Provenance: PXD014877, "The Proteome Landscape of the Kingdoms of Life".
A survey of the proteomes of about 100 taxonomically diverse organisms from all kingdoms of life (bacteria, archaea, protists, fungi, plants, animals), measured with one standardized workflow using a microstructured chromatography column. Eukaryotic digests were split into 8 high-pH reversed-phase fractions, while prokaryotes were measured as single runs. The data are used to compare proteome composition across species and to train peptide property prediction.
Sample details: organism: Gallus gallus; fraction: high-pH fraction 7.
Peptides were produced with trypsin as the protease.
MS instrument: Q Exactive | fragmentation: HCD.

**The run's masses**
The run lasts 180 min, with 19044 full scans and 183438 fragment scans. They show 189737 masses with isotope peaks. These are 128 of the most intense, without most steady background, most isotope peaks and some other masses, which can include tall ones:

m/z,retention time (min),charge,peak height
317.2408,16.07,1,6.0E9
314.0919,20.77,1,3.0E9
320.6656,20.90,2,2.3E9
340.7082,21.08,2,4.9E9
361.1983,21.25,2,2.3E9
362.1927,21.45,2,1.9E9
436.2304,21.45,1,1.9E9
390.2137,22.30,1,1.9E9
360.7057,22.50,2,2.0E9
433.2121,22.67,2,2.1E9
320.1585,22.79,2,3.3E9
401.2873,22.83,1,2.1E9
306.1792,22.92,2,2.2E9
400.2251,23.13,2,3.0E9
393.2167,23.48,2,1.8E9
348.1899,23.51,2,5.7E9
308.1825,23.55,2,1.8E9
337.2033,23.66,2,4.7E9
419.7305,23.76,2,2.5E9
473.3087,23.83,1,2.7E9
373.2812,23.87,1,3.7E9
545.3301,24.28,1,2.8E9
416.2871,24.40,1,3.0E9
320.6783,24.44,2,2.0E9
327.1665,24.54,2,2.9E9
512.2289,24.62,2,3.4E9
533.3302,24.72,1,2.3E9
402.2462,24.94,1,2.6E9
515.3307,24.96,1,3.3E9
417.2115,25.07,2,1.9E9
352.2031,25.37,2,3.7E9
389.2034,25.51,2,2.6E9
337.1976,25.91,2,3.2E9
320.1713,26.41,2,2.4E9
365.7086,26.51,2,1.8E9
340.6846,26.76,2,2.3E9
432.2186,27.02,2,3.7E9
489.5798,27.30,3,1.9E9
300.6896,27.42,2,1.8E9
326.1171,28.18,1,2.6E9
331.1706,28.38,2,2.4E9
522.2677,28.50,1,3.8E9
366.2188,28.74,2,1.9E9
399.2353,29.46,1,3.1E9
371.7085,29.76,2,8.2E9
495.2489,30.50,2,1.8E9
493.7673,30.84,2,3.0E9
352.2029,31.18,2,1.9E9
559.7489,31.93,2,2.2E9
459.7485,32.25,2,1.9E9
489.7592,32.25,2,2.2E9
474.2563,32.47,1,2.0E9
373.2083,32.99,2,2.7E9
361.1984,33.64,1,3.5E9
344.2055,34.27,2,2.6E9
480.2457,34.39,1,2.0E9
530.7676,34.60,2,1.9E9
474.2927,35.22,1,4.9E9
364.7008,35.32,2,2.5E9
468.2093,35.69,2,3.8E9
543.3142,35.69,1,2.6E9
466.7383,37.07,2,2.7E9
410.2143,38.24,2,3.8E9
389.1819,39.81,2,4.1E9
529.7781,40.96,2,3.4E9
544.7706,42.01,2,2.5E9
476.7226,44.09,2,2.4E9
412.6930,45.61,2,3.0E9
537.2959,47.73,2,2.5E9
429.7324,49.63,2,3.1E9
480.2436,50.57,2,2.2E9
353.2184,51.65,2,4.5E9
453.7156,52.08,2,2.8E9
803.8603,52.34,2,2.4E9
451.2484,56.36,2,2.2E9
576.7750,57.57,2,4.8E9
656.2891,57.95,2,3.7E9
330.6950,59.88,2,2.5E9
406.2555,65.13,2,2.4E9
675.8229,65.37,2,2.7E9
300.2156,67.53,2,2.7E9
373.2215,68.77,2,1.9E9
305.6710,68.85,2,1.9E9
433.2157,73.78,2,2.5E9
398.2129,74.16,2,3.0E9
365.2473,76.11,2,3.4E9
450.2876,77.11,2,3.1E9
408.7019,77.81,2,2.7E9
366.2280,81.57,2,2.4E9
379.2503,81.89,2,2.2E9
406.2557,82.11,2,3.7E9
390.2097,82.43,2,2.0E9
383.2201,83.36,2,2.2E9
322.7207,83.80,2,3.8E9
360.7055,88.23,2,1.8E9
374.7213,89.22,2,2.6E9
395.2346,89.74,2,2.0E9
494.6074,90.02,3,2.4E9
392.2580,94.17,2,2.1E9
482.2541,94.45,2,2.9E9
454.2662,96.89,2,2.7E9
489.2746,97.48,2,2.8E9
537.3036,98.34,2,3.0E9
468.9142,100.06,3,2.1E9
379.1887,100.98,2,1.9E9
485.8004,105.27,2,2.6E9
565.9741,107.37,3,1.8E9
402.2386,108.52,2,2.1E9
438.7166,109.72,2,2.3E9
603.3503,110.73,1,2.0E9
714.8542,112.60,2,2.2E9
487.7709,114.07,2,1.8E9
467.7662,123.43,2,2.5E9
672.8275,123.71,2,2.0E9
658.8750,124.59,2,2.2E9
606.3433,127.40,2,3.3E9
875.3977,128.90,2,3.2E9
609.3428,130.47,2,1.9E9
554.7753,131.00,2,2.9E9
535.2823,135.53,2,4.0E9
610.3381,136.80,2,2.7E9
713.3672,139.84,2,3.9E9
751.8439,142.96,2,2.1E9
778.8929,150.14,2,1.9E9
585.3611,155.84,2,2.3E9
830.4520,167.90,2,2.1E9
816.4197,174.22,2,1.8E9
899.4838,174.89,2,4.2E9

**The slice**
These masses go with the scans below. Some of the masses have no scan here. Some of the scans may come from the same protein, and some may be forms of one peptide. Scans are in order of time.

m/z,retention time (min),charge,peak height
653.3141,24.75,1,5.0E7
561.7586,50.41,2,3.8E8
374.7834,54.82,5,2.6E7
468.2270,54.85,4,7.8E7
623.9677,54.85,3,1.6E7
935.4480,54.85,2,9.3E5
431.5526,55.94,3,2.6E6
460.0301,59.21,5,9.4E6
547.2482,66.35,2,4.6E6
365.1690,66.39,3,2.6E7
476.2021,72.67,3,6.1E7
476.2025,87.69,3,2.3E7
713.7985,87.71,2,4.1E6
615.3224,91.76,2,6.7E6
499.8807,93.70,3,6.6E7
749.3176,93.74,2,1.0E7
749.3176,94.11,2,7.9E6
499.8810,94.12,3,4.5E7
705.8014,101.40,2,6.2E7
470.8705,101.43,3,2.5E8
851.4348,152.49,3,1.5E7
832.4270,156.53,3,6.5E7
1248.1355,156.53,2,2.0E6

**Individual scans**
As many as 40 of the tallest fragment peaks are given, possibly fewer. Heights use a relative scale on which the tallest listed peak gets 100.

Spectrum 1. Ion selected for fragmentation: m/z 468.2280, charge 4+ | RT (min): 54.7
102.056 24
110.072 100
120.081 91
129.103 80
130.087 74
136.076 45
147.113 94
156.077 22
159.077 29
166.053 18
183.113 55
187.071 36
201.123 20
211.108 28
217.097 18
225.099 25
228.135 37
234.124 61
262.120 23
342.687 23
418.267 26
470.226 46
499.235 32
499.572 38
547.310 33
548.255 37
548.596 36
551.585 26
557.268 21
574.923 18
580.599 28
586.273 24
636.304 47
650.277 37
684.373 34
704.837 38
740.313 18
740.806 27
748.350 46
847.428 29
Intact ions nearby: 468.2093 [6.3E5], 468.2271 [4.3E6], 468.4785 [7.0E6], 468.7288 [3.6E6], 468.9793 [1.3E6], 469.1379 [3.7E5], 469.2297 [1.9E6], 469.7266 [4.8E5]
Assignments: y1 +K at 147.113 | y4 +GTI at 418.267 | y5 +E at 547.310 | y6 +H at 684.373 | y6++ at 342.687 | y7 +Y at 847.428 | y9++ +HE at 557.268 | y11++ +GT at 636.304 | y12++ +H at 704.837 | y12+++ at 470.226 | y13++ +S at 748.350 | y13+++ at 499.235 | y14+++ +F at 548.255 | y15+++ +N at 586.273 | b2 +LN at 228.135 | y1-H2O at 129.103 | y1-NH3 at 130.087 | y4-NH3++ at 201.123 | b2-NH3 at 211.108 | internal GT at 159.077 | internal EG at 187.071 | internal SH at 225.099 | internal NF-CO at 234.124 | internal NF at 262.120 | imm. E at 102.056 | imm. H at 110.072 | imm. F at 120.081 | imm. Y at 136.076 | y13+++ iso1 at 499.572
Peptide candidates:
* LNFSHGTHEYHEGTIK, 0.99

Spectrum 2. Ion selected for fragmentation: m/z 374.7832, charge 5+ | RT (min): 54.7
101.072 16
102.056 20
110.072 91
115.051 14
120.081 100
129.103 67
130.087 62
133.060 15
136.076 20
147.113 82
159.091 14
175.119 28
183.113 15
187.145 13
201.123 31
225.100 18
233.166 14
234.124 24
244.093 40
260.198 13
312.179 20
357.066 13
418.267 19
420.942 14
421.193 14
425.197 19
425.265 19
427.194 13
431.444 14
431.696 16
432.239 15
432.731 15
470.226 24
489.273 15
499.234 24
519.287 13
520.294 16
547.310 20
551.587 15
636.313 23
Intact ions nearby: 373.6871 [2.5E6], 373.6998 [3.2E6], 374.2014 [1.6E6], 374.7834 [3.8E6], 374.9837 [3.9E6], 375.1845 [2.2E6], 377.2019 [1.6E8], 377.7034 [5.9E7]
The same neutral mass as scan 1, in a different charge state and at about the same time. Shared peaks include that scan's y1, y4, y5, y12+++ and y13+++.
Assignments: y1 +K at 147.113 | y2 +I at 260.198 | y4 +GT at 418.267 | y5 +E at 547.310 | y12+++ at 470.226 | y13+++ +S at 499.234 | y1-H2O at 129.103 | y1-NH3 at 130.087 | y4-NH3++ at 201.123 | internal SH at 225.100 | imm. E at 102.056 | imm. H at 110.072 | imm. F at 120.081 | imm. Y at 136.076
Peptide candidates:
* LNFSHGTHEYHEGTIK, 0.90

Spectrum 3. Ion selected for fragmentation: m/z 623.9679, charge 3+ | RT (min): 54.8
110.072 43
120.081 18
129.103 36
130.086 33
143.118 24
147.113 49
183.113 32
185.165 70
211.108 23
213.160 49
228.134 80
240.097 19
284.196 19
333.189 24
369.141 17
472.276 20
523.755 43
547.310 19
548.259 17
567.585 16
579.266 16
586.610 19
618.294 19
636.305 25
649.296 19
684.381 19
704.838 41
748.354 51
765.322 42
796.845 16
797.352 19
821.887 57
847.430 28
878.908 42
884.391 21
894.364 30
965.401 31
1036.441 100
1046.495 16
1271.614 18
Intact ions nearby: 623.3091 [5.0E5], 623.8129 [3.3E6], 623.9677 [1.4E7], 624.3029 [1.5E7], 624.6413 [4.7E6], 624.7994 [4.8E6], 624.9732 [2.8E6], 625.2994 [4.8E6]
Same neutral mass as scan 1, at another charge and at about the same time. The peaks in common include scan 1's b2, y1, y5, y7, y11++, y12++ and y13++.
Assignments: y1 +K at 147.113 | y5 at 547.310 | y7 +YH at 847.430 | y11 at 1271.614 | y11++ at 636.305 | y12++ +H at 704.838 | y13++ +S at 748.354 | y14++ +F at 821.887 | y15++ +N at 878.908 | b2 +LN at 228.134 | y1-H2O at 129.103 | y1-NH3 at 130.086 | y9-H2O++ at 548.259 | b2-NH3 at 211.108 | b14-H2O++ at 796.845 | b14-NH3++ at 797.352 | precursor-NH3+++ at 618.294 | imm. H at 110.072 | imm. F at 120.081
Peptide candidates:
* LNFSHGTHEYHEGTIK, 0.99

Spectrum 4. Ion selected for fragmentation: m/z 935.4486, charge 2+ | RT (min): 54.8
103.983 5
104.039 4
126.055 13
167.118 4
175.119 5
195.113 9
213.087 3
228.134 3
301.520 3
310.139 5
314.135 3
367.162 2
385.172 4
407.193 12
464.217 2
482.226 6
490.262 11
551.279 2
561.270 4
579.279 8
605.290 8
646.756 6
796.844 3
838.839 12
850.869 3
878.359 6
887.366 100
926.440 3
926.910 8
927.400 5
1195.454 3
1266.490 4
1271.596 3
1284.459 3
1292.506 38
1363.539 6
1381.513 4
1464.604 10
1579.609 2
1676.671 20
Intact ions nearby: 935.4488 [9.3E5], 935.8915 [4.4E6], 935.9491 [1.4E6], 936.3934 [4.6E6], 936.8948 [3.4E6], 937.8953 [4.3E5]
Assignments: y11 at 1271.596 | b2 +LN at 228.134 | b14-H2O++ at 796.844 | precursor-H2O++ at 926.440
Peptide candidates:
* LNFSHGTHEYHEGTIK, 0.60
* other, 0.40

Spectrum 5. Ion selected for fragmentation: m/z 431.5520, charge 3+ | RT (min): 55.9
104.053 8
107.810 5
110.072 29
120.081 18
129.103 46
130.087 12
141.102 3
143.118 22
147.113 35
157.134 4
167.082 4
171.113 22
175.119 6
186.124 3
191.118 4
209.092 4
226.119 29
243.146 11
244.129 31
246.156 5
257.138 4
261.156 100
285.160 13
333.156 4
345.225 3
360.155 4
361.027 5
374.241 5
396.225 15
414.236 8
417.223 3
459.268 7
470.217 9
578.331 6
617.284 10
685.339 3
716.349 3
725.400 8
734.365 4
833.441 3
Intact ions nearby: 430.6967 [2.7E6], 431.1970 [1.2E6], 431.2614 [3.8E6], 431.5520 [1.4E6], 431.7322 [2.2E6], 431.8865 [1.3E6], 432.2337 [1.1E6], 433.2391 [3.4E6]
Assignments: y1 +R at 175.119 | y2 +A at 246.156 | y3 +V at 345.225 | y4 +N at 459.268 | y7 +SGM at 734.365 | y7-H2O at 716.349 | b6-H2O at 685.339 | imm. M at 104.053
Peptide candidates:
* EMIK(cam)SGMNVAR, 0.30
* other, 0.70

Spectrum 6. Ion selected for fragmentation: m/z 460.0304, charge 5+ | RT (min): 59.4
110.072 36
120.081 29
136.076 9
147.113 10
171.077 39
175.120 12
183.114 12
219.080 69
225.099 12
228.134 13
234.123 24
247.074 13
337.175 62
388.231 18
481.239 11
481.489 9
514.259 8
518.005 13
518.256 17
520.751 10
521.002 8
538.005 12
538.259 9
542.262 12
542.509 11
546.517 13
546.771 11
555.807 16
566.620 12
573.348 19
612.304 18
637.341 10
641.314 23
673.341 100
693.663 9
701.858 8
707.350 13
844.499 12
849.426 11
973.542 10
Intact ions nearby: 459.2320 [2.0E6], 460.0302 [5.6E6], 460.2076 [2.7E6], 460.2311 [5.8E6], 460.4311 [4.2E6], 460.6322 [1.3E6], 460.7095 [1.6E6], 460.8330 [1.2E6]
Against scan 1, this peptide measures about 426.23 Da heavier. The peaks in common include that scan's b2. Shifted by that mass, divided by the ion's charge: scan 1's y1 to 573.348 (y4 here), y4 to 844.499 (y7 here), y5 to 973.542 (y8 here), y6++ to 555.807 (y9++ here), y11++ to 849.426 (y14++ here).
Assignments: y1 +R at 175.120 | y3 +NV at 388.231 | y4 +K(cam) at 573.348 | y7 +GTI at 844.499 | y8 +E at 973.542 | y9++ +H at 555.807 | y10++ +Y at 637.341 | y11++ +E at 701.858 | y14++ +GTH at 849.426 | y14+++ at 566.620 | y15+++ +H at 612.304 | y16+++ +S at 641.314 | b2 +LN at 228.134 | imm. H at 110.072 | imm. F at 120.081 | imm. Y at 136.076
Peptide candidates:
* LNFSHGTHEYHEGTIK(cam)NVR, 0.90

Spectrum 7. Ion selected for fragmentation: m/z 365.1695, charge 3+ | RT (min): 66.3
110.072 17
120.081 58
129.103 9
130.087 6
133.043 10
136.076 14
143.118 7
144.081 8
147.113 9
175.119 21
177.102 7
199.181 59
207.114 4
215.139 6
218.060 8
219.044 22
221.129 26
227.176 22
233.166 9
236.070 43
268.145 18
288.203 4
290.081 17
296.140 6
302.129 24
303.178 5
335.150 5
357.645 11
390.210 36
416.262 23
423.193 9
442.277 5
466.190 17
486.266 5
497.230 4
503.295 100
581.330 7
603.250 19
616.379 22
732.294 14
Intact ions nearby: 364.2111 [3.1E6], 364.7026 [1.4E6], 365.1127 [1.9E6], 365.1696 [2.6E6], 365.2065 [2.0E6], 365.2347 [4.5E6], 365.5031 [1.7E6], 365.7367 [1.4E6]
Assignments: y1 +R at 175.119 | y2 +C(cam) at 335.150 | y3 +M at 466.190 | y4 +H at 603.250 | y4++ at 302.129 | y5 +E at 732.294 | y6++ +L at 423.193 | y5-H2O++ at 357.645 | a2 at 221.129 | imm. H at 110.072 | imm. F at 120.081 | imm. C(cam) at 133.043
Peptide candidates:
* TFLEHMC(cam)R, 0.99

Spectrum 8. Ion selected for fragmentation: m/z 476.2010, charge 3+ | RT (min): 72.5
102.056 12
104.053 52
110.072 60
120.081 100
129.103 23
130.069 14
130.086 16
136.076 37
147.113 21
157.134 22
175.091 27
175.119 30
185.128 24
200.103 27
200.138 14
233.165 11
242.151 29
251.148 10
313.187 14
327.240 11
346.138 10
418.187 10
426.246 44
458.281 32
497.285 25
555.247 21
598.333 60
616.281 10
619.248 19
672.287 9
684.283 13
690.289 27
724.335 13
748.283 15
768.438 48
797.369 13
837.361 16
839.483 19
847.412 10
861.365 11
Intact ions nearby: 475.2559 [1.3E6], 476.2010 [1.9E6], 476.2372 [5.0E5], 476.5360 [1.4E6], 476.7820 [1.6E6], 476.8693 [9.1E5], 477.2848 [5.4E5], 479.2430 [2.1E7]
Assignments: y1 +R at 175.119 | y4 +HM(ox)C(cam) at 619.248 | y5 +E at 748.283 | y6 +L at 861.365 | y8++ +TF at 555.247 | y3-CH4SO at 418.187 | y5-CH4SO at 684.283 | y6-CH4SO at 797.369 | a2 at 175.091 | imm. E at 102.056 | imm. M at 104.053 | imm. H at 110.072 | imm. F at 120.081
Peptide candidates:
* MADTFLEHM(ox)C(cam)R, 0.75
* other, 0.25

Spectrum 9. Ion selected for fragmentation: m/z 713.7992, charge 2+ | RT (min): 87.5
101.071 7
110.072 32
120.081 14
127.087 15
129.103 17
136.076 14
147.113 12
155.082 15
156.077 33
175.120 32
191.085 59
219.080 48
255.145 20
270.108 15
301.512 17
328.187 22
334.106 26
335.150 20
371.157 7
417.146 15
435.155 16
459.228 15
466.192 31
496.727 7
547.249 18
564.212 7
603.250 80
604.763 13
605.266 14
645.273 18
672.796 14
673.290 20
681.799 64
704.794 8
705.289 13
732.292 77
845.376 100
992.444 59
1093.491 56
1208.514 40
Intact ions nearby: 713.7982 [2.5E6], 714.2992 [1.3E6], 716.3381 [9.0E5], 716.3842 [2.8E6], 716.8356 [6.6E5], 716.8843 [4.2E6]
Relative to scan 7, the neutral mass is about 333.10 Da heavier. The peaks in common include scan 7's y1, y2, y3, y4 and y5.
Assignments: y1 +R at 175.120 | y2 +C(cam) at 335.150 | y3 +M at 466.192 | y4 +H at 603.250 | y5 +E at 732.292 | y6 +L at 845.376 | y7 +F at 992.444 | y7++ at 496.727 | y8 +T at 1093.491 | y8++ at 547.249 | y9 +D at 1208.514 | y9++ at 604.763 | b2 +M(ox)A at 219.080 | b3 +D at 334.106 | b4 +T at 435.155 | b2-CH4SO at 155.082 | b3-CH4SO at 270.108 | b4-CH4SO at 371.157 | b4-H2O at 417.146 | b5-H2O at 564.212 | a2 at 191.085 | precursor-CH4SO++ at 681.799 | precursor-H2O++ at 704.794 | precursor-NH3++ at 705.289 | imm. H at 110.072 | imm. F at 120.081 | y9++ iso1 at 605.266
Peptide candidates:
* M(ox)ADTFLEHMC(cam)R, 0.99

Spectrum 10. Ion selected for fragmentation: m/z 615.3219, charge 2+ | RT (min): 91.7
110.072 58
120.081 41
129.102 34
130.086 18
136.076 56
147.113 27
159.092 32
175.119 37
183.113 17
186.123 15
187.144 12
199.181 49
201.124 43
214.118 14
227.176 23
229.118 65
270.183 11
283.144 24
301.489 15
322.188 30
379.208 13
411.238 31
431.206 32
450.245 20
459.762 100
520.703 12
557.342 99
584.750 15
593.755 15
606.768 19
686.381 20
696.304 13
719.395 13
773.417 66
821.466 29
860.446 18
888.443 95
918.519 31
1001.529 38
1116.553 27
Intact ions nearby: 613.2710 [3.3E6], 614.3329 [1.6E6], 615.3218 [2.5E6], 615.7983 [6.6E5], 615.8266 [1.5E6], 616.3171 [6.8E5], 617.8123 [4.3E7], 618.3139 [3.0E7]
Assignments: y1 +R at 175.119 | y5 at 557.342 | y6 +E at 686.381 | y7 +S at 773.417 | y8 +D at 888.443 | y9 +I at 1001.529 | y10 +D at 1116.553 | b2 +LD at 229.118 | a2 at 201.124
Peptide candidates:
* LDIDSEPTIAR, 0.99

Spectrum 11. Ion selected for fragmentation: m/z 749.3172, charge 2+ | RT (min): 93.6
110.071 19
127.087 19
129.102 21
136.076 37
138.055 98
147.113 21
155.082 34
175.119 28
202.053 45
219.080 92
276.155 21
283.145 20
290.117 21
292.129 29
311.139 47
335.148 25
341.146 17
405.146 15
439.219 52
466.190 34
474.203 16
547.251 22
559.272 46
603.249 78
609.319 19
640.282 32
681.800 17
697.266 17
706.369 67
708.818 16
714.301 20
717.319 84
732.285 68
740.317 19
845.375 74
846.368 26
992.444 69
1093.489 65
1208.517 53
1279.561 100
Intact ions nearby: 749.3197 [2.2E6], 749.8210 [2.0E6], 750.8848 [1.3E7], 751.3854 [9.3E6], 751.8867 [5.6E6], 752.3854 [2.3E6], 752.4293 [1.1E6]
Compared with scan 9, this peptide measures about 71.04 Da heavier. Recurring here: that scan's y3, y4, y5, y6, y7, y8, y8++ and y9. Shifted by that mass, divided by the ion's charge: scan 9's b2 to 290.117 (b3 here), b3 to 405.146 (b4 here), y9++ to 640.282 (y10++ here).
Assignments: y1 +R at 175.119 | y2 +C(cam) at 335.148 | y3 +M at 466.190 | y4 +H at 603.249 | y5 +E at 732.285 | y6 +L at 845.375 | y7 +F at 992.444 | y8 +T at 1093.489 | y8++ at 547.251 | y9 +D at 1208.517 | y10 +A at 1279.561 | y10++ at 640.282 | b2 +AM(ox) at 219.080 | b3 +A at 290.117 | b4 +D at 405.146 | b2-CH4SO at 155.082 | b4-CH4SO at 341.146 | precursor-CH4SO++ at 717.319 | precursor-H2O++ at 740.317 | imm. H at 110.071
Peptide candidates:
* AM(ox)ADTFLEHMC(cam)R, 0.99

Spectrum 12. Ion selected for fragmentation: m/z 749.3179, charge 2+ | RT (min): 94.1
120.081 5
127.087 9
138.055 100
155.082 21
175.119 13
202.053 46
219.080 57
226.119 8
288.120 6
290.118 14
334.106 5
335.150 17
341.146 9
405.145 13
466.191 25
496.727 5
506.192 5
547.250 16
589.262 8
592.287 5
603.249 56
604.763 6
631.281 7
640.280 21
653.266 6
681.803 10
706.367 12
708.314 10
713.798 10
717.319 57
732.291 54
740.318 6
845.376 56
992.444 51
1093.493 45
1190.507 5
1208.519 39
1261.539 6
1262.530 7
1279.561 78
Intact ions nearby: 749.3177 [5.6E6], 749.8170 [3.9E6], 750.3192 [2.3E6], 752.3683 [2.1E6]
The same precursor as scan 11. The peaks in common include that scan's y5, y6, y7, y8, y8++, y9, y10 and y10++.
Assignments: y1 +R at 175.119 | y2 +C(cam) at 335.150 | y3 +M at 466.191 | y4 +H at 603.249 | y5 +E at 732.291 | y6 +L at 845.376 | y7 +F at 992.444 | y7++ at 496.727 | y8 +T at 1093.493 | y8++ at 547.250 | y9 +D at 1208.519 | y9++ at 604.763 | y10 +A at 1279.561 | y10++ at 640.280 | y11++ +M(ox) at 713.798 | b2 +AM(ox) at 219.080 | b3 +A at 290.118 | b4 +D at 405.145 | b5 +T at 506.192 | b6 +F at 653.266 | y9-H2O at 1190.507 | y10-H2O at 1261.539 | y10-NH3 at 1262.530 | y10-H2O++ at 631.281 | y11-CH4SO++ at 681.803 | b2-CH4SO at 155.082 | b3-CH4SO at 226.119 | b4-CH4SO at 341.146 | b6-CH4SO at 589.262 | precursor-CH4SO++ at 717.319 | precursor-H2O++ at 740.318 | internal ADT at 288.120 | internal M(ox)AD at 334.106 | imm. F at 120.081
Peptide candidates:
* AM(ox)ADTFLEHMC(cam)R, 0.99

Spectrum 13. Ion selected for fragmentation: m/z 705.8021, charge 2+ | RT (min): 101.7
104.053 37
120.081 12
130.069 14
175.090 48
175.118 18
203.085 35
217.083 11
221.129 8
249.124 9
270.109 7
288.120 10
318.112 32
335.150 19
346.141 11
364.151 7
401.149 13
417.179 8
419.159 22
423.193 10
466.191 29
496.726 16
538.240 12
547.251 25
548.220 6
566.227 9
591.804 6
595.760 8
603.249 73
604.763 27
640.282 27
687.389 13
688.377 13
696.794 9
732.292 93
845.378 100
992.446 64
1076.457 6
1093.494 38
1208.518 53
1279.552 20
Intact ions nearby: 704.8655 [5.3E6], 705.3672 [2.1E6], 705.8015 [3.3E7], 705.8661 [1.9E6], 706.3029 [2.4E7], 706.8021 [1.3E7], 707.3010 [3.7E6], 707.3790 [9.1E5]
Relative to scan 9, the neutral mass is about 15.99 Da lighter. Recurring here: that scan's y5, y6, y7, y7++, y8, y8++, y9 and y9++. Shifted by that mass: that scan's b2 to 203.085, b3 to 318.112, b4 to 419.159.
Assignments: y1 +R at 175.118 | y2 +C(cam) at 335.150 | y3 +M at 466.191 | y4 +H at 603.249 | y5 +E at 732.292 | y6 +L at 845.378 | y6++ at 423.193 | y7 +F at 992.446 | y7++ at 496.726 | y8 +T at 1093.494 | y8++ at 547.251 | y9 +D at 1208.518 | y9++ at 604.763 | y10 +A at 1279.552 | y10++ at 640.282 | b2 +MA at 203.085 | b3 +D at 318.112 | b4 +T at 419.159 | b5 +F at 566.227 | b9 at 1076.457 | y8-H2O++ at 538.240 | y9-H2O++ at 595.760 | b4-H2O at 401.149 | b5-H2O at 548.220 | a2 at 175.090 | precursor-H2O++ at 696.794 | internal DT at 217.083 | internal TF-CO at 221.129 | internal TF at 249.124 | internal ADT-H2O at 270.109 | internal ADT at 288.120 | internal DTF-H2O at 346.141 | internal DTF at 364.151 | imm. M at 104.053 | imm. F at 120.081
Peptide candidates:
* MADTFLEHMC(cam)R, 0.99

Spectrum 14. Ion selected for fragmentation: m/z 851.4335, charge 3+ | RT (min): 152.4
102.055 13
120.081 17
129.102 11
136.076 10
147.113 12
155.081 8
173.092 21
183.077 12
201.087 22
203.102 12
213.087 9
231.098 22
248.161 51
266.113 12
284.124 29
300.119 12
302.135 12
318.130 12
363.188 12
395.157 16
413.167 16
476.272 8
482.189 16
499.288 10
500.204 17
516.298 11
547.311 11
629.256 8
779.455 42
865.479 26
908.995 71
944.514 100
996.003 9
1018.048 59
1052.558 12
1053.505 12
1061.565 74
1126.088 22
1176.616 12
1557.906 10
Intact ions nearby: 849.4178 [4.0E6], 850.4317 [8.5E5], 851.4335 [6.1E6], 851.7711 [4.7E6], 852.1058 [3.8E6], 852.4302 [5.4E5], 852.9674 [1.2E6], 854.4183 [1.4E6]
Assignments: y1 +K at 147.113 | y2 +T at 248.161 | y3 +D at 363.188 | y4 +L at 476.272 | y5 +A at 547.311 | y14 at 1557.906 | y14++ at 779.455 | y15++ +D(cam) at 865.479 | y16++ +S at 908.995 | y17++ +A at 944.514 | y18++ +F at 1018.048 | y19++ +S at 1061.565 | y20++ +E at 1126.088 | y21++ +T at 1176.616 | b2 +EA at 201.087 | b3 +T at 302.135 | y1-H2O at 129.102 | y19-H2O++ at 1052.558 | b2-H2O at 183.077 | b3-H2O at 284.124 | b4-H2O at 413.167 | b5-H2O at 500.204 | a1 at 102.055 | a2 at 173.092 | internal TE-CO at 203.102 | internal TE-H2O at 213.087 | internal TE at 231.098 | internal TES-H2O at 300.119 | internal TES at 318.130 | internal YRPV at 516.298 | imm. F at 120.081 | imm. Y at 136.076
Peptide candidates:
* EATESFASD(cam)PITYRPVAIALDTK, 0.90

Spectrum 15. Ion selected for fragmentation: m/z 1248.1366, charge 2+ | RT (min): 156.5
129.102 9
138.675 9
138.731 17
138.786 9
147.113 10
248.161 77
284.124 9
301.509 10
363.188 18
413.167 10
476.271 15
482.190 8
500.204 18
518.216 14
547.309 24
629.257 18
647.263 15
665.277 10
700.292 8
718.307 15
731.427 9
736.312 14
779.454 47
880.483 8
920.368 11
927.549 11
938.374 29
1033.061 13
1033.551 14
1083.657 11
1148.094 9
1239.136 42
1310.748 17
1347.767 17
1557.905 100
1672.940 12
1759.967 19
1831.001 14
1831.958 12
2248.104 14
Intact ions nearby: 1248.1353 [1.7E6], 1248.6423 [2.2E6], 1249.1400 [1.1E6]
Compared with scan 14, the neutral mass is about 57.02 Da lighter. The peaks in common include that scan's y1, y2, y3, y4, y5, y14 and y14++. Moved by the same mass, divided by the ion's charge: that scan's y16++ to 880.483, y19++ to 1033.061, y21++ to 1148.094.
Assignments: y1 +K at 147.113 | y2 +T at 248.161 | y3 +D at 363.188 | y4 +L at 476.271 | y5 +A at 547.309 | y7 +AI at 731.427 | y9 +PV at 927.549 | y10 +R at 1083.657 | y12 +TY at 1347.767 | y14 +PI at 1557.905 | y14++ at 779.454 | y15 +D at 1672.940 | y16 +S at 1759.967 | y16++ at 880.483 | y17 +A at 1831.001 | y19++ +SF at 1033.061 | y21++ +TE at 1148.094 | b5 at 518.216 | b6 +F at 665.277 | b7 +A at 736.312 | b9 +SD at 938.374 | b21 at 2248.104 | y1-H2O at 129.102 | b3-H2O at 284.124 | b4-H2O at 413.167 | b5-H2O at 500.204 | b6-H2O at 647.263 | b7-H2O at 718.307 | b9-H2O at 920.368 | precursor-H2O++ at 1239.136
Peptide candidates:
* EATESFASDPITYRPVAIALDTK, 0.99

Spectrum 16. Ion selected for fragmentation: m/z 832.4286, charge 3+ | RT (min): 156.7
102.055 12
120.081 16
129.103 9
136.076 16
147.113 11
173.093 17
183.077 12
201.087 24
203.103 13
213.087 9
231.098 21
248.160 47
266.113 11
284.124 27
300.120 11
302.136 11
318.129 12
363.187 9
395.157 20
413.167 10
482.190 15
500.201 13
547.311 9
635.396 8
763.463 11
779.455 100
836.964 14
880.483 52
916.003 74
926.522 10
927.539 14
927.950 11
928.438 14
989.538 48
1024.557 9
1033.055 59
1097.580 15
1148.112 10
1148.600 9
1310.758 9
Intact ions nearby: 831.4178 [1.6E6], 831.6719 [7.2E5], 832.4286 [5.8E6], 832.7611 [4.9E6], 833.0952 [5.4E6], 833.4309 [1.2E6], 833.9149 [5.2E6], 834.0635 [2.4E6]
The same neutral mass as scan 15, at another charge and at about the same time. The peaks in common include scan 15's y1, y2, y3, y5, y14++, y16++ and y19++.
Assignments: y1 +K at 147.113 | y2 +T at 248.160 | y3 +D at 363.187 | y5 +AL at 547.311 | y14++ at 779.455 | y15++ +D at 836.964 | y16++ +S at 880.483 | y17++ +A at 916.003 | y18++ +F at 989.538 | y19++ +S at 1033.055 | y20++ +E at 1097.580 | b2 +EA at 201.087 | b3 +T at 302.136 | y1-H2O at 129.103 | b2-H2O at 183.077 | b3-H2O at 284.124 | b4-H2O at 413.167 | b5-H2O at 500.201 | a1 at 102.055 | a2 at 173.093 | internal TE-CO at 203.103 | internal DP at 213.087 | internal TE at 231.098 | internal SDP at 300.120 | internal TES at 318.129 | imm. F at 120.081 | imm. Y at 136.076
Peptide candidates:
* EATESFASDPITYRPVAIALDTK, 0.99

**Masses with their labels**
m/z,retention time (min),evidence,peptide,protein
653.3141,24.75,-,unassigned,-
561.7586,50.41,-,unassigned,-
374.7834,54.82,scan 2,LNFSHGTHEYHEGTIK,PKM
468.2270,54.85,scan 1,LNFSHGTHEYHEGTIK,PKM
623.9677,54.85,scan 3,LNFSHGTHEYHEGTIK,PKM
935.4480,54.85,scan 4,LNFSHGTHEYHEGTIK (uncertain),"PKM, if the peptide is right"
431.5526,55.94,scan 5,EMIK(cam)SGMNVAR (only a guess),"PKM, if the peptide is right"
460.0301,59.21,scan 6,LNFSHGTHEYHEGTIK(cam)NVR,PKM
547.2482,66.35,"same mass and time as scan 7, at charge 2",TFLEHMC(cam)R,PKM
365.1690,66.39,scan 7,TFLEHMC(cam)R,PKM
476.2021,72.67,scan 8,MADTFLEHM(ox)C(cam)R (uncertain),"PKM, if the peptide is right"
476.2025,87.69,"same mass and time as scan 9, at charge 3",M(ox)ADTFLEHMC(cam)R,PKM
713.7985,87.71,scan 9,M(ox)ADTFLEHMC(cam)R,PKM
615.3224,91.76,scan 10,LDIDSEPTIAR,PKM
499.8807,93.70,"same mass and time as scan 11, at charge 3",AM(ox)ADTFLEHMC(cam)R,PKM
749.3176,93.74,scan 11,AM(ox)ADTFLEHMC(cam)R,PKM
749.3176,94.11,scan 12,AM(ox)ADTFLEHMC(cam)R,PKM
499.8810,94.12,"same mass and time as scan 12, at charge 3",AM(ox)ADTFLEHMC(cam)R,PKM
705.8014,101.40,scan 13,MADTFLEHMC(cam)R,PKM
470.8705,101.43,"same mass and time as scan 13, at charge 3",MADTFLEHMC(cam)R,PKM
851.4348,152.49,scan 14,EATESFASD(cam)PITYRPVAIALDTK,PKM
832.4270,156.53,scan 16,EATESFASDPITYRPVAIALDTK,PKM
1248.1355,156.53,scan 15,EATESFASDPITYRPVAIALDTK,PKM

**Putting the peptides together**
- Scans 1, 2, 3, 6, 7, 9, 10, 11, 12, 13, 14, 15 and 16: 7 peptides of Pyruvate kinase PKM (PKM, P00548). These scans cover residues 20-42 and 73-114 of its 530 residues. Scans 4, 5 and 8 may belong here too.